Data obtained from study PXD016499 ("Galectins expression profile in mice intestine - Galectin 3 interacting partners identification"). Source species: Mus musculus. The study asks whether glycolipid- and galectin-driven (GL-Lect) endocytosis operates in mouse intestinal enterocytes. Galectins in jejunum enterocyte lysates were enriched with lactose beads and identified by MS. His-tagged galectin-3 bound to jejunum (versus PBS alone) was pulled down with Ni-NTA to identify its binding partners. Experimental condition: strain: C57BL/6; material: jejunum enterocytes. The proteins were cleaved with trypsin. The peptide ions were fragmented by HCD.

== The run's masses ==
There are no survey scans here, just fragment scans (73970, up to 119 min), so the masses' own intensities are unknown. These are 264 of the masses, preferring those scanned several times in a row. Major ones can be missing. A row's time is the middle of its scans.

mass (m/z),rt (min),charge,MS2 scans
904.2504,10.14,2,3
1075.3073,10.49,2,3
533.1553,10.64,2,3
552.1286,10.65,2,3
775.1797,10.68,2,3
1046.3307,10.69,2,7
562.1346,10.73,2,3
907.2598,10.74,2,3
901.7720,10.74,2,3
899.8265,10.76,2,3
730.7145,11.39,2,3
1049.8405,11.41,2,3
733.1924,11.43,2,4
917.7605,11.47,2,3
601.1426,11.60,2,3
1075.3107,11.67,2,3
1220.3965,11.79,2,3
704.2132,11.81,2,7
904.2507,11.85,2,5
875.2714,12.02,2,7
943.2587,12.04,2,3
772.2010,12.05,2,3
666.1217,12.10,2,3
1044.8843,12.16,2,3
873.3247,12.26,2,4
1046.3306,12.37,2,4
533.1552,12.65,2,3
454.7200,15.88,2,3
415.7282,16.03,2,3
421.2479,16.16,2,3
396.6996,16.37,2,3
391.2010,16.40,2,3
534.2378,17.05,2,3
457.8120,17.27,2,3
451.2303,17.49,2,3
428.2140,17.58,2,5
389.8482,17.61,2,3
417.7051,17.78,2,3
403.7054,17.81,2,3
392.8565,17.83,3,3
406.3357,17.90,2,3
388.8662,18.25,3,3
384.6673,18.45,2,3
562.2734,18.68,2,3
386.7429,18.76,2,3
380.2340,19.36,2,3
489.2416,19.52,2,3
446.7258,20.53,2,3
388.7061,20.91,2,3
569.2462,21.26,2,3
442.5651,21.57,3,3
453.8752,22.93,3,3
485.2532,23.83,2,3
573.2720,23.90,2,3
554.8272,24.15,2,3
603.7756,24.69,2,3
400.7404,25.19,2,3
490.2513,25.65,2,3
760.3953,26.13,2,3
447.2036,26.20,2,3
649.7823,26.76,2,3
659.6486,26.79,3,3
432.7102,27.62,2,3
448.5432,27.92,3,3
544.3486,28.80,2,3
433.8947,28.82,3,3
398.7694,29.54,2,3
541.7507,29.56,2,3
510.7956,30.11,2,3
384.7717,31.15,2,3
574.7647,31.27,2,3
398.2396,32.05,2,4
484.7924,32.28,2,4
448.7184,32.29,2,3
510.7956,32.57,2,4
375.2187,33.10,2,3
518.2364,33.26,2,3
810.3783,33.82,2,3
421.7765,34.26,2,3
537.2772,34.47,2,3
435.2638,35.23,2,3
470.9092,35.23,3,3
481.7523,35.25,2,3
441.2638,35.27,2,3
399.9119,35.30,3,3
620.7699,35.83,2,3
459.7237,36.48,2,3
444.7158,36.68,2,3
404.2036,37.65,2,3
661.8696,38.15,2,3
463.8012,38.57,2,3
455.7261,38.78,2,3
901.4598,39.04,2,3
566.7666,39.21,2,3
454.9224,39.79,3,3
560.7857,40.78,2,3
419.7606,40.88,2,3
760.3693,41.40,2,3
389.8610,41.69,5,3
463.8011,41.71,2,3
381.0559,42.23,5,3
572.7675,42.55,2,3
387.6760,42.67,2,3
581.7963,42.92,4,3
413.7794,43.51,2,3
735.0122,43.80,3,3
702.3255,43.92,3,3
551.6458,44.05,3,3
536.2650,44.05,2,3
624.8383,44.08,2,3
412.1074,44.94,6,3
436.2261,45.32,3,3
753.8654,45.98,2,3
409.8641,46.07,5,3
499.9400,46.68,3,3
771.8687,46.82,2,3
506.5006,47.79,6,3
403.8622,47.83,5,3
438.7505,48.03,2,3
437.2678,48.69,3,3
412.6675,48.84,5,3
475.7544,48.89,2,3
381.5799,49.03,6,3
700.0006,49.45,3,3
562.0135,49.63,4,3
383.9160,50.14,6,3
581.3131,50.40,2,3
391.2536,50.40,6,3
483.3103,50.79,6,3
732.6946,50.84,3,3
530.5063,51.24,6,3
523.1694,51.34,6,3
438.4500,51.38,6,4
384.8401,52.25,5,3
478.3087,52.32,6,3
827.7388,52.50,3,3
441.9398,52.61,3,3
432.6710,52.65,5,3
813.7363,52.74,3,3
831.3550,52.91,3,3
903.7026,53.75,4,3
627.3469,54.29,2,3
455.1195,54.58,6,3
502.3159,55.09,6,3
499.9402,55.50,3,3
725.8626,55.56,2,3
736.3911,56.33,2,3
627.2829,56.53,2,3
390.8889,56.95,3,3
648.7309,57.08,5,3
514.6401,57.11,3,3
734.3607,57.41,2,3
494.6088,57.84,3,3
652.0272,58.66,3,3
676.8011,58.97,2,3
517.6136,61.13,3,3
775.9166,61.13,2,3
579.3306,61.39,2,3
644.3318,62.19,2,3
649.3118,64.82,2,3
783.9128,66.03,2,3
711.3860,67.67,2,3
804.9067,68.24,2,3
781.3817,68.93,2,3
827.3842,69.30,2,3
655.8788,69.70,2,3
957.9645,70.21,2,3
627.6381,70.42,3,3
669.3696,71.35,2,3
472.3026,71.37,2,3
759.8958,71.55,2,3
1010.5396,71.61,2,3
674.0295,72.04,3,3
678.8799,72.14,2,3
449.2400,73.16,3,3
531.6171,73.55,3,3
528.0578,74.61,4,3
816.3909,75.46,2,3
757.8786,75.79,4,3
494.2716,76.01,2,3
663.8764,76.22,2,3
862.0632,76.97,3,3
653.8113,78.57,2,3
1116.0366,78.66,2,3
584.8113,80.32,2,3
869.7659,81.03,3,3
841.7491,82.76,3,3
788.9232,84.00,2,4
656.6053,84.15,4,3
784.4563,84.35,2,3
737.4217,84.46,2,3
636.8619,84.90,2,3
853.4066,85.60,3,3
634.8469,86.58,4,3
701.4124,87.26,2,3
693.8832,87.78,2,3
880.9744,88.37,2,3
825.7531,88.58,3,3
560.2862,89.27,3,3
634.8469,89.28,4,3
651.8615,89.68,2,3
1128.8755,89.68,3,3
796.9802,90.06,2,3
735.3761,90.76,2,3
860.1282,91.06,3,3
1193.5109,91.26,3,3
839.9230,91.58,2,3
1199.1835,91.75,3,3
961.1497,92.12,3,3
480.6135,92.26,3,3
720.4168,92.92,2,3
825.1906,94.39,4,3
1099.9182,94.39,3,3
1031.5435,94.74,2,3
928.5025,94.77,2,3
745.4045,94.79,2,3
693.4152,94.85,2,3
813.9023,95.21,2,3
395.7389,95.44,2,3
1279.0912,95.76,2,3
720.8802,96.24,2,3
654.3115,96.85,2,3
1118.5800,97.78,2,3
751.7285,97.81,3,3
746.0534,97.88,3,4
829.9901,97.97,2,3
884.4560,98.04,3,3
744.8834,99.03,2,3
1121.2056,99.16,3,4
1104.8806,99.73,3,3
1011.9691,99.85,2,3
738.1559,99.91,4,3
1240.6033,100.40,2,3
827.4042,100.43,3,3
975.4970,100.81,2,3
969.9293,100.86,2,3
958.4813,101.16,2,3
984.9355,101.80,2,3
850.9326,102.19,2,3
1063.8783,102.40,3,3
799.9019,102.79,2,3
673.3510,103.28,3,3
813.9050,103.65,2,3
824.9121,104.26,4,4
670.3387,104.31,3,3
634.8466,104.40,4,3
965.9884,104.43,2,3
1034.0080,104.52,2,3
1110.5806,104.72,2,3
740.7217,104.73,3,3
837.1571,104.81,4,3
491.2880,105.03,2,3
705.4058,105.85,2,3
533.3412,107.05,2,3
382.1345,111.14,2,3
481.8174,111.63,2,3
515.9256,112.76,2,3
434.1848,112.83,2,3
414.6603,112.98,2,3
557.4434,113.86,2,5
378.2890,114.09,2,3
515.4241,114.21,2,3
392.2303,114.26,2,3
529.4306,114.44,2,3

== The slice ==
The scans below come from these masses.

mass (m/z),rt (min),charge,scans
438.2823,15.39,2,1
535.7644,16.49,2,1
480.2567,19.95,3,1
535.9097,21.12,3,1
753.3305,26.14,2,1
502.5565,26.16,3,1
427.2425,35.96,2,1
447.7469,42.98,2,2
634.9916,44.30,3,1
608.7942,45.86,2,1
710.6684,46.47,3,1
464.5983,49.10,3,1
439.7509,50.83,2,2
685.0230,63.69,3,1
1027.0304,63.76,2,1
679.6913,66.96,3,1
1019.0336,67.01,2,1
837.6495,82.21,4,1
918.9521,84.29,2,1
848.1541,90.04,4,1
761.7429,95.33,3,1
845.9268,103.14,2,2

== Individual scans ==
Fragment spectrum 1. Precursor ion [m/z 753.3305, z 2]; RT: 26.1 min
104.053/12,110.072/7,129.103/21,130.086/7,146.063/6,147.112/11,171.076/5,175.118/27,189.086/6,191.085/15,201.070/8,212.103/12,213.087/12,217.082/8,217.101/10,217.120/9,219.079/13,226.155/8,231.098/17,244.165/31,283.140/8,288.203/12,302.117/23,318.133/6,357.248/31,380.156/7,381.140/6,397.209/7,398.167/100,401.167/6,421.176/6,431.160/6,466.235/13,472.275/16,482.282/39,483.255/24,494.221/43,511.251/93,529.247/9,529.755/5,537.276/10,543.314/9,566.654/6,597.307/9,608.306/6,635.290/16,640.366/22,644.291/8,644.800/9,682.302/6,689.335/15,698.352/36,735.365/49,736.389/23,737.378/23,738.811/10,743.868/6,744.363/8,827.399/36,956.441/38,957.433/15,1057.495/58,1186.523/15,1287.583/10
Matched peaks: 175.118 = y(1) +R | 288.203 = y(2) +L | 482.282 = y(4) +GH | 597.307 = y(5) +D | 698.352 = y(6) +T | 827.399 = y(7) +E | 956.441 = y(8) +E | 1057.495 = y(9) +T | 529.247 = y(9)^2 | 1186.523 = y(10) +E | 1287.583 = y(11) +T | 644.291 = y(11)^2 | 219.079 = b(2) +MS | 635.290 = y(11)-H2O^2 | 201.070 = b(2)-H2O | 302.117 = b(3)-H2O | 431.160 = b(4)-H2O | 191.085 = a(2) | 104.053 = imm(M) | 110.072 = imm(H)
Likeliest peptide: MSTETEETDGHLR
Reliability: firm

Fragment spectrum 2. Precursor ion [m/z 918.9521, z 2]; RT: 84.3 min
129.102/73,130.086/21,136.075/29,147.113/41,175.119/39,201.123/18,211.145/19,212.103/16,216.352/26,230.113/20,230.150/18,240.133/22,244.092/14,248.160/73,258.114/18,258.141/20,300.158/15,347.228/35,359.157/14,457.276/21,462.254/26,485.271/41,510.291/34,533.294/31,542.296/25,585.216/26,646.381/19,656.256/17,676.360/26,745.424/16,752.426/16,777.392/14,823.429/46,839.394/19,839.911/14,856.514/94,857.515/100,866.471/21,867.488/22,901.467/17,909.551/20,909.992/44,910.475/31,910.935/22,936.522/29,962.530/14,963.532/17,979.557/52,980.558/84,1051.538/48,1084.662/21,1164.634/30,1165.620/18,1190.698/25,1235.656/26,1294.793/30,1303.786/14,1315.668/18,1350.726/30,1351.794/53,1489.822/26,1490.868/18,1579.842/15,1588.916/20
Matched peaks: 175.119 = y(1) +R | 676.360 = y(6) | 823.429 = y(7) +F | 936.522 = y(8) +I | 1051.538 = y(9) +D | 1164.634 = y(10) +L | 1235.656 = y(11) +A | 258.114 = b(2) +QE | 359.157 = b(3) +T | 585.216 = b(5)-NH3 | 656.256 = b(6)-NH3 | 230.113 = a(2)
Likeliest peptide: QETQDALDIFASETLR
Reliability: firm
Likely co-fragmented peptide: KEGGLGPLNIPLLADVTK, 2+, precursor 918.04. Ions: 147.113 = y(1) | 248.160 = y(2) | 347.228 = y(3) | 462.254 = y(4) | 485.271 = b(5) | 533.294 = y(5) | 542.296 = b(6) | 646.381 = y(6) | 752.426 = b(8) | 856.514 = y(8) | 866.471 = b(9) | 979.557 = b(10)

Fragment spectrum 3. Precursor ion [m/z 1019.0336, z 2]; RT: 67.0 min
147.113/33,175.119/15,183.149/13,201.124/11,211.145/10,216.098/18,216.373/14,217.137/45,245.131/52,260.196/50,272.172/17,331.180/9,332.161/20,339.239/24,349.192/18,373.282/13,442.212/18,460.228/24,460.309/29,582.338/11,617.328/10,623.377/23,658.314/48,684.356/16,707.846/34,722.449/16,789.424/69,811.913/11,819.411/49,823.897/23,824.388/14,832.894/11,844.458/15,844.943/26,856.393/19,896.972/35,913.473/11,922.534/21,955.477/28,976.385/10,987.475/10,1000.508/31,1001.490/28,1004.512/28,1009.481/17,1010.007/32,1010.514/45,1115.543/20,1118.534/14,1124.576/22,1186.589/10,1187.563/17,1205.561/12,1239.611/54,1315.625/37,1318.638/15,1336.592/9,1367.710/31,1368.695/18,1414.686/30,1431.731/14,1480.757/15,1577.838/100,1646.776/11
Matched peaks: 147.113 = y(1) +K | 260.196 = y(2) +I | 373.282 = y(3) +I | 460.309 = y(4) +S | 623.377 = y(5) +Y | 722.449 = y(6) +V | 922.534 = y(8) +AE | 1124.576 = y(10) +SD | 1239.611 = y(11) +D | 1367.710 = y(12) +K | 684.356 = y(12)^2 | 1577.838 = y(14) +PL | 789.424 = y(14)^2 | 896.972 = y(16)^2 +SQ | 245.131 = b(2) +ML | 332.161 = b(3) +S | 460.228 = b(4) +Q | 913.473 = b(8) | 1000.508 = b(9) +S | 1115.543 = b(10) +D | 1186.589 = b(11) +A | 1315.625 = b(12) +E | 658.314 = b(12)^2 | 1414.686 = b(13) +V | 707.846 = b(13)^2 | 832.894 = b(15)^2 +YS | 844.458 = y(15)-H2O^2 | 844.943 = y(15)-NH3^2 | 442.212 = b(4)-H2O | 1646.776 = b(15)-H2O | 823.897 = b(15)-H2O^2 | 824.388 = b(15)-NH3^2 | 217.137 = a(2) | 1010.514 = prec-NH3^2 | 183.149 = internal PL-CO | 201.124 = internal LS | 211.145 = internal PL | 216.098 = internal SQ | 339.239 = internal PLK
Likeliest peptide: MLSQPLKDSDAEVYSIIK
Reliability: firm

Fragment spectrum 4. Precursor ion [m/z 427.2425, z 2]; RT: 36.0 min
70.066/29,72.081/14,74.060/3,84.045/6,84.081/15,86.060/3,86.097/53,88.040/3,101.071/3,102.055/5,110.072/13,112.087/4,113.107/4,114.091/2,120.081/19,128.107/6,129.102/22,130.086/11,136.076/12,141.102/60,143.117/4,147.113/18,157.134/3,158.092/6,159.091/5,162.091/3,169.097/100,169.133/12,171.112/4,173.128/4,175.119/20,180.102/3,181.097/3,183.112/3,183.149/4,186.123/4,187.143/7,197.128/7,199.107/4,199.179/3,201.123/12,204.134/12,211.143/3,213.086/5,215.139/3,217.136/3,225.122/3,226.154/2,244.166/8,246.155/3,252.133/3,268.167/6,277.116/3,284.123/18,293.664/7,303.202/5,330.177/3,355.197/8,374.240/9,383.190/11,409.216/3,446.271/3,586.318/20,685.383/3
Matched peaks: 147.113 = y(1) +K | 204.134 = y(2) +G | 303.202 = y(3) +V | 374.240 = y(4) +A | 586.318 = y(6) +PD | 293.664 = y(6)^2 | 685.383 = y(7) +V | 169.097 = b(2) +[Delta:H(2)C(2)]-AA | 268.167 = b(3) +V | 129.102 = y(1)-H2O | 130.086 = y(1)-NH3 | 186.123 = y(2)-H2O | 141.102 = a(2) | 143.117 = internal AV-CO | 169.133 = internal VP-CO | 171.112 = internal AV | 197.128 = internal VP | 213.086 = internal PD | 284.123 = internal PDA | 383.190 = internal AVPD | 70.066 = imm(P) | 72.081 = imm(V) | 84.081 = imm(K-NH3) | 88.040 = imm(D)
Likeliest peptide: [Delta:H(2)C(2)]-AAVPDAVGK
Reliability: good

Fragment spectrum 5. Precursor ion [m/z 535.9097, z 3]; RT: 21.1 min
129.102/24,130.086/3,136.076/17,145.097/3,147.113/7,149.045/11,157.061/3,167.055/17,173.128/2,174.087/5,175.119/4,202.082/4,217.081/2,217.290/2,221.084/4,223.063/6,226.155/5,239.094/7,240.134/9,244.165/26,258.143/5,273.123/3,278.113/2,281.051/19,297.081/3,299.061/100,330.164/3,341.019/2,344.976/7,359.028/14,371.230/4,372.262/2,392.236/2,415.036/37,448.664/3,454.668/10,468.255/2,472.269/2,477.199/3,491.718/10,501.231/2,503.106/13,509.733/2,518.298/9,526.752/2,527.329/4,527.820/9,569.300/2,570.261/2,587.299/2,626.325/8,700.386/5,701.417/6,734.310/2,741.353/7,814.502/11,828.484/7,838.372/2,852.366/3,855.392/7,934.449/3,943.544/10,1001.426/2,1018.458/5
Matched peaks: 147.113 = y(1) +K | 244.165 = y(2) +P | 468.255 = y(4) +SH | 569.300 = y(5) +T | 626.325 = y(6) +G | 741.353 = y(7) +D | 855.392 = y(8) +N | 1018.458 = y(9) +Y | 509.733 = y(9)^2 | 202.082 = b(2) +NS | 129.102 = y(1)-H2O | 130.086 = y(1)-NH3 | 226.155 = y(2)-H2O | 838.372 = y(8)-NH3 | 1001.426 = y(9)-NH3 | 174.087 = a(2) | 240.134 = internal GTV-H2O | 258.143 = internal GTV | 136.076 = imm(Y)
Likeliest peptide: NSEGTVYNDGTSHPK
Reliability: firm

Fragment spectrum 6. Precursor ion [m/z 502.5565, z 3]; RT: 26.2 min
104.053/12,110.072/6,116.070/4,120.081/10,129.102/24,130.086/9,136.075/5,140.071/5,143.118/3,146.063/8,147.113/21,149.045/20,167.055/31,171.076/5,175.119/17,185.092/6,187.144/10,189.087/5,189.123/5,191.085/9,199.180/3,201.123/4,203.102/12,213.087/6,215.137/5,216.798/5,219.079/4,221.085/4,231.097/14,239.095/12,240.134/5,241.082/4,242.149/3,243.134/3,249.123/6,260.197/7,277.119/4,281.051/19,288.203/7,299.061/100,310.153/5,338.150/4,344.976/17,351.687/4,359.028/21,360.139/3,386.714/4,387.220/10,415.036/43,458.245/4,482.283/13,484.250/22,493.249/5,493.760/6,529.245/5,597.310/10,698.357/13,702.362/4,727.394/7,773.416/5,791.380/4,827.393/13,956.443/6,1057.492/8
The same neutral mass as scan 1, at another charge and at about the same time. Shared peaks include that scan's y(2), y(4), y(5), y(6), y(7), y(8), y(9) and y(9)^2.
Matched peaks: 175.119 = y(1) +R | 288.203 = y(2) +L | 482.283 = y(4) +GH | 597.310 = y(5) +D | 698.357 = y(6) +T | 827.393 = y(7) +E | 956.443 = y(8) +E | 1057.492 = y(9) +T | 529.245 = y(9)^2 | 219.079 = b(2) +MS | 191.085 = a(2) | 104.053 = imm(M) | 110.072 = imm(H)
Likeliest peptide: MSTETEETDGHLR
Reliability: firm

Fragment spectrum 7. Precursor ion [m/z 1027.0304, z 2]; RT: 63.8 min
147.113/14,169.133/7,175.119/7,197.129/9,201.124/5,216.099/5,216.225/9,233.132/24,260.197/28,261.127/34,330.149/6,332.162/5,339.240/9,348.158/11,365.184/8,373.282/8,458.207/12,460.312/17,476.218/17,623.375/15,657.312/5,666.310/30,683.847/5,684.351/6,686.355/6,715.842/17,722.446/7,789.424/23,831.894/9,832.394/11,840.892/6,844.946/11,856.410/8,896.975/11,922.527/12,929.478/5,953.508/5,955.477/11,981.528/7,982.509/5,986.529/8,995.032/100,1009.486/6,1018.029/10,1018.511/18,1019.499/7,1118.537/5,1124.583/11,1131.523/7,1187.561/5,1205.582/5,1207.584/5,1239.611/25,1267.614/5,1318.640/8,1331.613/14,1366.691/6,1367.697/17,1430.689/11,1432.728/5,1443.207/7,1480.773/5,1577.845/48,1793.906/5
Against scan 3, the neutral mass is about 15.99 Da heavier. The peaks in common include that scan's y(8), y(10), y(11), y(12), y(12)^2, y(14), y(14)^2 and y(16)^2. Moved by the same mass: scan 3's b(2) to 261.127, b(3) to 348.158, b(4) to 476.218, b(8) to 929.478, b(10) to 1131.523.
Matched peaks: 147.113 = y(1) +K | 260.197 = y(2) +I | 373.282 = y(3) +I | 460.312 = y(4) +S | 623.375 = y(5) +Y | 722.446 = y(6) +V | 922.527 = y(8) +AE | 1124.583 = y(10) +SD | 1239.611 = y(11) +D | 1367.697 = y(12) +K | 684.351 = y(12)^2 | 1480.773 = y(13) +L | 1577.845 = y(14) +P | 789.424 = y(14)^2 | 896.975 = y(16)^2 +SQ | 953.508 = y(17)^2 +L | 261.127 = b(2) +M[Oxidation]L | 348.158 = b(3) +S | 476.218 = b(4) +Q | 686.355 = b(6) +PL | 929.478 = b(8) +KD | 1131.523 = b(10) +SD | 1331.613 = b(12) +AE | 666.310 = b(12)^2 | 1430.689 = b(13) +V | 715.842 = b(13)^2 | 840.892 = b(15)^2 +YS | 844.946 = y(15)-NH3^2 | 197.129 = b(2)-CH4SO | 330.149 = b(3)-H2O | 458.207 = b(4)-H2O | 1267.614 = b(12)-CH4SO | 657.312 = b(12)-H2O^2 | 1366.691 = b(13)-CH4SO | 831.894 = b(15)-H2O^2 | 233.132 = a(2) | 995.032 = prec-CH4SO^2 | 1018.029 = prec-H2O^2 | 1018.511 = prec-NH3^2 | 201.124 = internal LS | 216.099 = internal SQ | 339.240 = internal PLK | 832.394 = b(15)-H2O^2 13C
Likeliest peptide: M[Oxidation]LSQPLKDSDAEVYSIIK
Reliability: firm

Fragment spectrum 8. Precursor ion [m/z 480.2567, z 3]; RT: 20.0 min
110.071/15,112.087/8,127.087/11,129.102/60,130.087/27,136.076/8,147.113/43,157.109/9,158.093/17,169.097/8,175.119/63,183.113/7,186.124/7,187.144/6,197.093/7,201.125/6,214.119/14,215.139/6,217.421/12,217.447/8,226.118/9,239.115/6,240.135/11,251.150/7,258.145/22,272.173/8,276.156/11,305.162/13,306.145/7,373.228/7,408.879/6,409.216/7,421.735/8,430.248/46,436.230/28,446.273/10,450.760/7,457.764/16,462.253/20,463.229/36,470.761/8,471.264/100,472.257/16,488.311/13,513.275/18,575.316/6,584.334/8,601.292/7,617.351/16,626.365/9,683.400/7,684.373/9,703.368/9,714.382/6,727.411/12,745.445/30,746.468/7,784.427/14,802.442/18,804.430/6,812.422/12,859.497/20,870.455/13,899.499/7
Matched peaks: -
Likeliest peptide: none found

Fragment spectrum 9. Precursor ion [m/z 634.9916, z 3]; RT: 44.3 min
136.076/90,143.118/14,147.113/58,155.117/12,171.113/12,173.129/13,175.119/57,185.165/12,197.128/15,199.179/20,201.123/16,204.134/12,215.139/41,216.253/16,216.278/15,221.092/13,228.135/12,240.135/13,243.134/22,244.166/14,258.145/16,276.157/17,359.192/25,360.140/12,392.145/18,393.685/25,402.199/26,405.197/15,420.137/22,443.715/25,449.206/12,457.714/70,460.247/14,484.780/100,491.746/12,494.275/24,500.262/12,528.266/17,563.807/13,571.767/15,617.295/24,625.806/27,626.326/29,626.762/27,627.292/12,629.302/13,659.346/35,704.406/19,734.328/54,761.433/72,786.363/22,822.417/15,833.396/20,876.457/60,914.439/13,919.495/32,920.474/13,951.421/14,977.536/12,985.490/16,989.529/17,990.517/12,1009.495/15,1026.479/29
Matched peaks: 175.119 = y(1) +R | 494.275 = y(4) +TAF | 704.406 = y(6) +PI | 761.433 = y(7) +G | 876.457 = y(8) +D | 989.529 = y(9) +L | 528.266 = b(4) | 786.363 = b(7) +SGN | 393.685 = b(7)^2 | 457.714 = b(8)^2 +Q | 571.767 = b(10)^2 +LD | 449.206 = b(8)-NH3^2 | 1009.495 = b(9)-H2O
Likeliest peptide: RFSHSGNQLDGPITAFR
Reliability: firm

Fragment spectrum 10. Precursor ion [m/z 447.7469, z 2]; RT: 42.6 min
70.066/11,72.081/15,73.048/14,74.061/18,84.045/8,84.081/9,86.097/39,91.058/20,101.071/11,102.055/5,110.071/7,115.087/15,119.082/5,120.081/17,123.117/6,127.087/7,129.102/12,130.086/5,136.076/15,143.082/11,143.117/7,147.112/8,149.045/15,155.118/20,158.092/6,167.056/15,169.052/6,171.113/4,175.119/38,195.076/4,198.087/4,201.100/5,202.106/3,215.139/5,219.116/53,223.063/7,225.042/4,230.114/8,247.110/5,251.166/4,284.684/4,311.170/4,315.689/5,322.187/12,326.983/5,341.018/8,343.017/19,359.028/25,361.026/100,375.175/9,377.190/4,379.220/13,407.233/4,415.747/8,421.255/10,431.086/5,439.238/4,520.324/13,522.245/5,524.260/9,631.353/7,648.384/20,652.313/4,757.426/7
Matched peaks: 175.119 = y(1) +R | 322.187 = y(2) +F | 421.255 = y(3) +V | 520.324 = y(4) +V | 648.384 = y(5) +Q | 247.110 = b(2) +M[Oxidation]V | 158.092 = y(1)-NH3 | 631.353 = y(5)-NH3 | 311.170 = b(3)-CH4SO | 219.116 = a(2) | 415.747 = prec-CH4SO^2 | 439.238 = prec-NH3^2 | 72.081 = imm(V) | 84.045 = imm(Q-NH3) | 101.071 = imm(Q) | 120.081 = imm(F)
Likeliest peptide: M[Oxidation]VQVVFR
Reliability: firm

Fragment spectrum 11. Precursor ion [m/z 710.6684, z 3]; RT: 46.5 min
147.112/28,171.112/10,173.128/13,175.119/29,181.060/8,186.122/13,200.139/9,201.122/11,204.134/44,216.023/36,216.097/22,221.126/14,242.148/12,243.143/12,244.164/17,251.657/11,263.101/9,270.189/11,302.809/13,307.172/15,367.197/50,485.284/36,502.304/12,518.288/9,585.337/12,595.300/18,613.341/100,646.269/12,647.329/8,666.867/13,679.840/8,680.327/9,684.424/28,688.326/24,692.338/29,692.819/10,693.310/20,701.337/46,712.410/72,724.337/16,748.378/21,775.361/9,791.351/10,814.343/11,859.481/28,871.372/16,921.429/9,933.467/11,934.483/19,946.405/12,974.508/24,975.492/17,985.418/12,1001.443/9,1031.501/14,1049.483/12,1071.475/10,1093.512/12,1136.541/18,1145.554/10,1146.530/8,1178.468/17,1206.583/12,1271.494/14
Matched peaks: 147.112 = y(1) +K | 204.134 = y(2) +G | 367.197 = y(3) +Y | 595.300 = y(5) +DI | 724.337 = y(6) +E | 871.372 = y(7) +M[Oxidation] | 985.418 = y(8) +N | 1271.494 = y(11) +DGN | 270.189 = b(2) +RI | 485.284 = b(4) +SQ | 243.143 = b(4)^2 | 613.341 = b(5) +Q | 307.172 = b(5)^2 | 712.410 = b(6) +V | 859.481 = b(7) +F | 974.508 = b(8) +D | 1031.501 = b(9) +G | 1145.554 = b(10) +N | 186.122 = y(2)-H2O | 921.429 = y(8)-CH4SO | 814.343 = y(14)-H2O^2 | 173.128 = internal IS-CO | 201.122 = internal IS | 216.097 = internal SQ | 263.101 = internal FD
Likeliest peptide: RISQQVFDGNNM[Oxidation]EDIYGK
Reliability: firm
Likely co-fragmented peptide: GLNSDSVTEETLR, 2+, precursor 710.85. Ions: 171.112 = b(2) | 175.119 = y(1) | 518.288 = y(4) | 647.329 = y(5) | 748.378 = y(6) | 934.483 = y(8) | 1136.541 = y(10)

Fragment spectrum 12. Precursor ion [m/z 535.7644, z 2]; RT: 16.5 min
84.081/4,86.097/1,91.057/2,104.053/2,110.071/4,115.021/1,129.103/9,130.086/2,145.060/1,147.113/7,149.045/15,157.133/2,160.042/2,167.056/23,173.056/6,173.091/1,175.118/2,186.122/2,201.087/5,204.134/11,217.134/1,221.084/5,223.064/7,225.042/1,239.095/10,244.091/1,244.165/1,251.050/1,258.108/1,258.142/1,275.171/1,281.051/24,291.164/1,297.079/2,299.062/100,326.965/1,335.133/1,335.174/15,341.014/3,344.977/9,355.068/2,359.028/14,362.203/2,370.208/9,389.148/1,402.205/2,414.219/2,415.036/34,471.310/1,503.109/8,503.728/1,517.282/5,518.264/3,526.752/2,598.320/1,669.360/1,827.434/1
Matched peaks: 147.113 = y(1) +K | 204.134 = y(2) +G | 275.171 = y(3) +A | 362.203 = y(4) +S | 598.320 = y(6) +HV | 669.360 = y(7) +A | 827.434 = y(9) +GT | 414.219 = y(9)^2 | 173.056 = b(2) +DG | 244.091 = b(3) +A | 129.103 = y(1)-H2O | 130.086 = y(1)-NH3 | 186.122 = y(2)-H2O | 258.142 = y(3)-NH3 | 145.060 = a(2) | 526.752 = prec-H2O^2 | 84.081 = imm(K-NH3) | 110.071 = imm(H)
Likeliest peptide: DGAGTAHVSAGK
Reliability: good

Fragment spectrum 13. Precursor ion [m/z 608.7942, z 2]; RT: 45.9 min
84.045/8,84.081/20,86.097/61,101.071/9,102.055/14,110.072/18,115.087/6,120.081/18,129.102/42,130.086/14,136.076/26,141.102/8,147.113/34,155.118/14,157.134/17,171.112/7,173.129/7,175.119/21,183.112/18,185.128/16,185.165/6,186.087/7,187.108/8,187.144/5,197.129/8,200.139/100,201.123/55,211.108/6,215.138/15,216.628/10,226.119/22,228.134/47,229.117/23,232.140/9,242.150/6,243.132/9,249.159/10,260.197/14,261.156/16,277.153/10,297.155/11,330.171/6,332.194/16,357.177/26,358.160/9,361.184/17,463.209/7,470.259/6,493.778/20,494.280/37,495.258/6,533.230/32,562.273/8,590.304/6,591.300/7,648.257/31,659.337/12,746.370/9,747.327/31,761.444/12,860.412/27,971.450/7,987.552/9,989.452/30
Matched peaks: 175.119 = y(1) +R | 232.140 = y(2) +G | 361.184 = y(3) +E | 533.230 = y(5) +GD | 648.257 = y(6) +D | 747.327 = y(7) +V | 860.412 = y(8) +L | 989.452 = y(9) +E | 228.134 = b(2) +NI | 357.177 = b(3) +E | 470.259 = b(4) +L | 971.450 = y(9)-H2O | 211.108 = b(2)-NH3 | 200.139 = a(2) | 84.045 = imm(E-H2O) | 86.097 = imm(L/I) | 102.055 = imm(E)
Likeliest peptide: NIELVDGDEGR
Reliability: firm

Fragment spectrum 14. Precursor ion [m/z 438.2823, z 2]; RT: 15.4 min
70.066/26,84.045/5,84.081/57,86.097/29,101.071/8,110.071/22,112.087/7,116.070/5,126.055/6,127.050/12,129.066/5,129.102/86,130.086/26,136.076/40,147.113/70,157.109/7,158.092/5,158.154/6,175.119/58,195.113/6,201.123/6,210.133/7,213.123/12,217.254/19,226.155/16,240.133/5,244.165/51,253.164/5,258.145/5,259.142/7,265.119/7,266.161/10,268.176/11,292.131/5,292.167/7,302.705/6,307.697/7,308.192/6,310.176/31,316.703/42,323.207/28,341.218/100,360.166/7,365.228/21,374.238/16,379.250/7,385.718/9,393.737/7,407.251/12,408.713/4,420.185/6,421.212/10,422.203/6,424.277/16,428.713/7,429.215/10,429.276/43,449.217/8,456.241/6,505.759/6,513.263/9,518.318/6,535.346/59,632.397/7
Matched peaks: 147.113 = y(1) +K | 244.165 = y(2) +P | 341.218 = y(3) +P | 407.251 = b(3) +RLH | 535.346 = b(4) +K | 268.176 = b(4)^2 | 632.397 = b(5) +P | 316.703 = b(5)^2 | 365.228 = b(6)^2 +P | 129.102 = y(1)-H2O | 130.086 = y(1)-NH3 | 226.155 = y(2)-H2O | 323.207 = y(3)-H2O | 253.164 = b(2)-NH3 | 518.318 = b(4)-NH3 | 307.697 = b(5)-H2O^2 | 308.192 = b(5)-NH3^2 | 429.276 = prec-H2O^2 | 195.113 = internal PP | 266.161 = internal HK | 70.066 = imm(P) | 84.081 = imm(K-NH3) | 86.097 = imm(L/I) | 110.071 = imm(H) | 112.087 = imm(R-NH3)
Likeliest peptide: RLHKPPK
Reliability: good

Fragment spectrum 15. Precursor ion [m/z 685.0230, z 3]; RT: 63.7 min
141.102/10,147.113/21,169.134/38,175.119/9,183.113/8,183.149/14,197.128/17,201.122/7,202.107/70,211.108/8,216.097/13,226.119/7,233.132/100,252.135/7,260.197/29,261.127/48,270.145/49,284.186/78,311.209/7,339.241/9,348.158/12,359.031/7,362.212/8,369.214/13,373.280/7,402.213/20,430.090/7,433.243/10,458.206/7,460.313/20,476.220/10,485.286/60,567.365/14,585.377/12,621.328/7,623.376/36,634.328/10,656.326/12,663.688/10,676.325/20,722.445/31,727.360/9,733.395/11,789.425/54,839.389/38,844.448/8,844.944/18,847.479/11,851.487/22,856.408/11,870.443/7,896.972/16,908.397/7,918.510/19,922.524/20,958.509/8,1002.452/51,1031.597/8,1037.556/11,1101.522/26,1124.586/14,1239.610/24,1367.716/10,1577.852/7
The same neutral mass as scan 7, in a different charge state and at about the same time. Recurring here: scan 7's y(6), y(8), y(10), y(11), y(12), y(14), y(14)^2 and y(16)^2.
Matched peaks: 147.113 = y(1) +K | 260.197 = y(2) +I | 373.280 = y(3) +I | 460.313 = y(4) +S | 623.376 = y(5) +Y | 722.445 = y(6) +V | 851.487 = y(7) +E | 922.524 = y(8) +A | 1037.556 = y(9) +D | 1124.586 = y(10) +S | 1239.610 = y(11) +D | 1367.716 = y(12) +K | 1577.852 = y(14) +PL | 789.425 = y(14)^2 | 896.972 = y(16)^2 +SQ | 261.127 = b(2) +M[Oxidation]L | 348.158 = b(3) +S | 476.220 = b(4) +Q | 844.448 = y(15)-H2O^2 | 844.944 = y(15)-NH3^2 | 197.128 = b(2)-CH4SO | 458.206 = b(4)-H2O | 233.132 = a(2) | 663.688 = prec-CH4SO^3 | 183.113 = internal LS-H2O | 201.122 = internal LS | 216.097 = internal SQ | 226.119 = internal QP | 339.241 = internal PLK | 656.326 = internal PLKDSD
Likeliest peptide: M[Oxidation]LSQPLKDSDAEVYSIIK
Reliability: firm

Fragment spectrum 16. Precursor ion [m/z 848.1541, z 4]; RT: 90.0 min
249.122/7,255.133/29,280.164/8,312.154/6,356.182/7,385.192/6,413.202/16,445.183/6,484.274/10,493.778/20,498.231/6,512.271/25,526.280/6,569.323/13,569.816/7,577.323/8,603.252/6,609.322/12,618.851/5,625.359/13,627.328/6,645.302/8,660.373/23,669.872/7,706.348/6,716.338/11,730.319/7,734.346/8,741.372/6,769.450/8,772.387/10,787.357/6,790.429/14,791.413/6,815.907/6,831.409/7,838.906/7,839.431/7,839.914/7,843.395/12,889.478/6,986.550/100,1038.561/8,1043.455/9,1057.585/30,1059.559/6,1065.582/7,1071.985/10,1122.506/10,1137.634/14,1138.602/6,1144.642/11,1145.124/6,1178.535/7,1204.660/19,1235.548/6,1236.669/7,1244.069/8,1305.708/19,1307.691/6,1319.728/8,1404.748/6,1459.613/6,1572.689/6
Matched peaks: 1459.613 = y(11) | 730.319 = y(11)^2 | 1572.689 = y(12) +I | 843.395 = y(13)^2 +I | 1071.985 = y(17)^2 | 1122.506 = y(18)^2 +T | 526.280 = b(5) | 627.328 = b(6) +T | 1235.548 = y(20)-NH3^2 | 312.154 = b(3)-H2O | 609.322 = b(6)-H2O | 772.387 = b(7)-H2O
Likeliest peptide: [Acetyl]-LSSPVTYIDQTDDNIIIETLNHEHYEC[Carbamidomethyl]K
Reliability: speculative

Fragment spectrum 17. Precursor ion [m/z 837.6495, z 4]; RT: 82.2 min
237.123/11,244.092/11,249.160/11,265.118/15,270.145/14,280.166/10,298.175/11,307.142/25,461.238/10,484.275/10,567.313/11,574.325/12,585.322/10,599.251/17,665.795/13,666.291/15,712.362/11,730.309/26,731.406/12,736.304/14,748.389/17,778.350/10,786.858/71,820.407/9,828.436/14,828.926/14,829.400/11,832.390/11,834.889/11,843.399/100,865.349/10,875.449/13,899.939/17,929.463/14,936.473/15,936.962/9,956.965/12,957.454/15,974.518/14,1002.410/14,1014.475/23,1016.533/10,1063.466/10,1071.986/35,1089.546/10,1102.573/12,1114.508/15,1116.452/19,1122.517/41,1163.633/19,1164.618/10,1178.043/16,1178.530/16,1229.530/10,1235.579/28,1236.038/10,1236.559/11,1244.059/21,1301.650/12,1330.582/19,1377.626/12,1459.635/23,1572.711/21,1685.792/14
Matched peaks: 307.142 = y(2) +C[Carbamidomethyl]K | 599.251 = y(4) +YE | 736.304 = y(5) +H | 865.349 = y(6) +E | 1002.410 = y(7) +H | 1116.452 = y(8) +N | 1229.530 = y(9) +L | 1330.582 = y(10) +T | 665.795 = y(10)^2 | 1459.635 = y(11) +E | 730.309 = y(11)^2 | 1572.711 = y(12) +I | 786.858 = y(12)^2 | 1685.792 = y(13) +I | 843.399 = y(13)^2 | 899.939 = y(14)^2 +I | 956.965 = y(15)^2 +N | 1014.475 = y(16)^2 +D | 1071.986 = y(17)^2 +D | 1122.517 = y(18)^2 +T | 1244.059 = y(20)^2 +DQ | 484.275 = b(5) | 585.322 = b(6) +T | 748.389 = b(7) +Y | 778.350 = y(12)-NH3^2 | 834.889 = y(13)-NH3^2 | 1063.466 = y(17)-NH3^2 | 1178.043 = y(19)-NH3^2 | 270.145 = b(3)-H2O | 567.313 = b(6)-H2O | 237.123 = internal TY-CO | 244.092 = internal DQ | 265.118 = internal TY | 280.166 = internal PVT-H2O | 298.175 = internal PVT | 461.238 = internal PVTY | 574.325 = internal PVTYI | 666.291 = y(10)^2 13C
Likeliest peptide: LSSPVTYIDQTDDNIIIETLNHEHYEC[Carbamidomethyl]K
Reliability: firm

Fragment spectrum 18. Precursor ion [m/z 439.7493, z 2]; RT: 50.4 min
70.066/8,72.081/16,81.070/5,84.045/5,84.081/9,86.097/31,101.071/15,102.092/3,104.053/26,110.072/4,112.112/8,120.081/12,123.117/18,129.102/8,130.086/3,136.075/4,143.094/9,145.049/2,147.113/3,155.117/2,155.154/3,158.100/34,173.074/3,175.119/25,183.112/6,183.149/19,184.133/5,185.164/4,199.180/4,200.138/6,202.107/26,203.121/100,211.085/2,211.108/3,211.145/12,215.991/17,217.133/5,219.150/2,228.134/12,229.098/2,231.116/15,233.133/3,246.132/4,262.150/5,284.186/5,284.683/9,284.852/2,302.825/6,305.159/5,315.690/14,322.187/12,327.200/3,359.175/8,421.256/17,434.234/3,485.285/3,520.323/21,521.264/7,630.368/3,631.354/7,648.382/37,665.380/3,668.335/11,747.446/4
Against scan 10, this peptide measures about 16.00 Da lighter. Recurring here: scan 10's y(1), y(2), y(3), y(4) and y(5). Moved by the same mass: scan 10's b(2) to 231.116.
Matched peaks: 175.119 = y(1) +R | 322.187 = y(2) +F | 421.256 = y(3) +V | 520.323 = y(4) +V | 648.382 = y(5) +Q | 747.446 = y(6) +V | 231.116 = b(2) +MV | 359.175 = b(3) +Q | 305.159 = y(2)-NH3 | 631.354 = y(5)-NH3 | 203.121 = a(2) | 200.138 = internal VQ-CO | 228.134 = internal VQ | 327.200 = internal VQV | 72.081 = imm(V) | 84.045 = imm(Q-NH3) | 101.071 = imm(Q) | 104.053 = imm(M) | 120.081 = imm(F)
Likeliest peptide: MVQVVFR
Reliability: firm

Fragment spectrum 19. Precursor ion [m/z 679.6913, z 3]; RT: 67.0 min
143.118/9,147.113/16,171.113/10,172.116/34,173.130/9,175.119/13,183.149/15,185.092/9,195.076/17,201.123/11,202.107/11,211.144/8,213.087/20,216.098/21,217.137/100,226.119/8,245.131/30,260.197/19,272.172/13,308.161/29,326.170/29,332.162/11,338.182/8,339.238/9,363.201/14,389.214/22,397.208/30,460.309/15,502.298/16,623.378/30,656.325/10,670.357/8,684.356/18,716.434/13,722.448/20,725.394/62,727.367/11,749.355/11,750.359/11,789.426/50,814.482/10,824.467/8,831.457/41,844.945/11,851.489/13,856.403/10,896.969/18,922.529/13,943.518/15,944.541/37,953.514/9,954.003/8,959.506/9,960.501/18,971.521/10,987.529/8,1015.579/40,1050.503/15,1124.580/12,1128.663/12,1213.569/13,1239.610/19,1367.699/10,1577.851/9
The same neutral mass as scan 3, in a different charge state and at about the same time. Shared peaks include scan 3's y(8), y(10), y(11), y(12), y(12)^2, y(14), y(14)^2 and y(16)^2.
Matched peaks: 147.113 = y(1) +K | 260.197 = y(2) +I | 460.309 = y(4) +SI | 623.378 = y(5) +Y | 722.448 = y(6) +V | 851.489 = y(7) +E | 922.529 = y(8) +A | 1124.580 = y(10) +SD | 1239.610 = y(11) +D | 1367.699 = y(12) +K | 684.356 = y(12)^2 | 1577.851 = y(14) +PL | 789.426 = y(14)^2 | 896.969 = y(16)^2 +SQ | 953.514 = y(17)^2 +L | 245.131 = b(2) +ML | 332.162 = b(3) +S | 670.357 = b(6) +QPL | 844.945 = y(15)-NH3^2 | 217.137 = a(2) | 339.238 = internal PLK | 656.325 = internal PLKDSD
Likeliest peptide: MLSQPLKDSDAEVYSIIK
Reliability: firm

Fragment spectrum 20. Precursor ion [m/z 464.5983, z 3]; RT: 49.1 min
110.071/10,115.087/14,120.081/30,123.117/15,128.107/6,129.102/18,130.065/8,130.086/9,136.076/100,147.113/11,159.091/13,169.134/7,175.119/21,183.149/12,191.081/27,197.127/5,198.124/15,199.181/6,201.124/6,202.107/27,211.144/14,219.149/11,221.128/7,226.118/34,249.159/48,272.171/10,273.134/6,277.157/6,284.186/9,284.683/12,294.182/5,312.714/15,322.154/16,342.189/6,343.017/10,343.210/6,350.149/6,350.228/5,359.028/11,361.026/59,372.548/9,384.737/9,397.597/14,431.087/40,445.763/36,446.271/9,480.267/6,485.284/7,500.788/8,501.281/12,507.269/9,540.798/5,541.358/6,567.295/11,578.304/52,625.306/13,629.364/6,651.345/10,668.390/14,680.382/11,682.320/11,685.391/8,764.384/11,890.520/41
Matched peaks: 175.119 = y(1) +R | 272.171 = y(2) +P | 343.210 = y(3) +A | 480.267 = y(4) +H | 567.295 = y(5) +S | 680.382 = y(6) +L | 890.520 = y(8) +PL | 445.763 = y(8)^2 | 372.548 = y(10)^3 +PQ | 277.157 = b(2) +YL | 500.788 = y(9)-H2O^2 | 501.281 = y(9)-NH3^2 | 249.159 = a(2) | 110.071 = imm(H) | 136.076 = imm(Y)
Likeliest peptide: YLPQPLLSHAPR
Reliability: firm

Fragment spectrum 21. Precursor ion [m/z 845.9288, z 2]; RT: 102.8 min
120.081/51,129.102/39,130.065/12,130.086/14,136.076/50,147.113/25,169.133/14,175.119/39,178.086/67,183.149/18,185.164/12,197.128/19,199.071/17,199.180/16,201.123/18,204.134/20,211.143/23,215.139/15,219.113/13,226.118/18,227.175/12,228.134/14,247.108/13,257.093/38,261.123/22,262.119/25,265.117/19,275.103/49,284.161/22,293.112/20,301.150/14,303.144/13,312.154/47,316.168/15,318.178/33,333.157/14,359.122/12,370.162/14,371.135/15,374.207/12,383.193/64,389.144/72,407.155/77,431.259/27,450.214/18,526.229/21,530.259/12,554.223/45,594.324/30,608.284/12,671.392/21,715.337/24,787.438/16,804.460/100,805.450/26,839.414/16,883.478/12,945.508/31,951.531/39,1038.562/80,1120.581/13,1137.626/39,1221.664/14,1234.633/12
Matched peaks: 147.113 = y(1) +K | 204.134 = y(2) +G | 318.178 = y(3) +N | 431.259 = y(4) +L | 594.324 = y(5) +Y | 804.460 = y(7) +PL | 951.531 = y(8) +F | 1038.562 = y(9) +S | 1137.626 = y(10) +V | 293.112 = b(2) +[Acetyl]-YS | 407.155 = b(3) +N | 554.223 = b(4) +F | 129.102 = y(1)-H2O | 130.086 = y(1)-NH3 | 301.150 = y(3)-NH3 | 787.438 = y(7)-NH3 | 275.103 = b(2)-H2O | 389.144 = b(3)-H2O | 178.086 = a(1) | 265.117 = a(2) | 526.229 = a(4) | 183.149 = internal PL-CO | 211.143 = internal PL | 228.134 = internal LN | 262.119 = internal NF | 374.207 = internal PLY | 120.081 = imm(F) | 136.076 = imm(Y)
Likeliest peptide: [Acetyl]-YSNFVSFPLYLNGK
Reliability: good

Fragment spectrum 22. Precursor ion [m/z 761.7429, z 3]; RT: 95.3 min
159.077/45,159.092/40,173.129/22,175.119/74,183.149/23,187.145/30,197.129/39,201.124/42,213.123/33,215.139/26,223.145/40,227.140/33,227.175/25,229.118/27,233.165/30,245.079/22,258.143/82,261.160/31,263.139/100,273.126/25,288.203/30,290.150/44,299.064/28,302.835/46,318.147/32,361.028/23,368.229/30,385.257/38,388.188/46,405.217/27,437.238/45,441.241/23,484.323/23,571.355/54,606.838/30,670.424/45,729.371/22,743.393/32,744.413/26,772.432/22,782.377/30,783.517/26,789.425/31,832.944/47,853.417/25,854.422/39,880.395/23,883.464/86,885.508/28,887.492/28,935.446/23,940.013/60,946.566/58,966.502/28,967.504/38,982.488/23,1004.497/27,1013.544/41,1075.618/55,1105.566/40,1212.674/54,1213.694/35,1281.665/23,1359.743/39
Matched peaks: 175.119 = y(1) +R | 288.203 = y(2) +L | 385.257 = y(3) +P | 484.323 = y(4) +V | 571.355 = y(5) +S | 670.424 = y(6) +V | 783.517 = y(7) +L | 946.566 = y(8) +Y | 1075.618 = y(9) +E | 1212.674 = y(10) +H | 606.838 = y(10)^2 | 1359.743 = y(11) +F | 789.425 = y(13)^2 +AF | 832.944 = y(14)^2 +S | 883.464 = y(15)^2 +T | 940.013 = y(16)^2 +L | 1013.544 = y(17)^2 +F | 159.077 = b(2) +TG | 258.143 = b(3) +V | 405.217 = b(4) +F | 368.229 = y(3)-NH3 | 187.145 = internal LT-CO | 197.129 = internal VP | 215.139 = internal LT | 233.165 = internal FL-CO | 261.160 = internal FL
Likeliest peptide: TGVFLTSAFFHEYLVSVPLR
Reliability: firm

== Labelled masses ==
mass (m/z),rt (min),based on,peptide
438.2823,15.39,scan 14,RLHKPPK
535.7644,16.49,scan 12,DGAGTAHVSAGK
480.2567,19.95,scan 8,unassigned
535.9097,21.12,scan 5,NSEGTVYNDGTSHPK
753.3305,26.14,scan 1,MSTETEETDGHLR
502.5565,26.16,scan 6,MSTETEETDGHLR
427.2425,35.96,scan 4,[Delta:H(2)C(2)]-AAVPDAVGK
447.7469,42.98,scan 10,M[Oxidation]VQVVFR
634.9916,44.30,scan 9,RFSHSGNQLDGPITAFR
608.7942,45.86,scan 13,NIELVDGDEGR
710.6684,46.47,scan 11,RISQQVFDGNNM[Oxidation]EDIYGK
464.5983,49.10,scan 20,YLPQPLLSHAPR
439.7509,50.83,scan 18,MVQVVFR
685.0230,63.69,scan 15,M[Oxidation]LSQPLKDSDAEVYSIIK
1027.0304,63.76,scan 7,M[Oxidation]LSQPLKDSDAEVYSIIK
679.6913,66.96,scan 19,MLSQPLKDSDAEVYSIIK
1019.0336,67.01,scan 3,MLSQPLKDSDAEVYSIIK
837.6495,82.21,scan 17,LSSPVTYIDQTDDNIIIETLNHEHYEC[Carbamidomethyl]K
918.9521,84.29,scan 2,QETQDALDIFASETLR
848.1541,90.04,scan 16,[Acetyl]-LSSPVTYIDQTDDNIIIETLNHEHYEC[Carbamidomethyl]K (only a guess)
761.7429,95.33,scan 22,TGVFLTSAFFHEYLVSVPLR
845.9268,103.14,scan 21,[Acetyl]-YSNFVSFPLYLNGK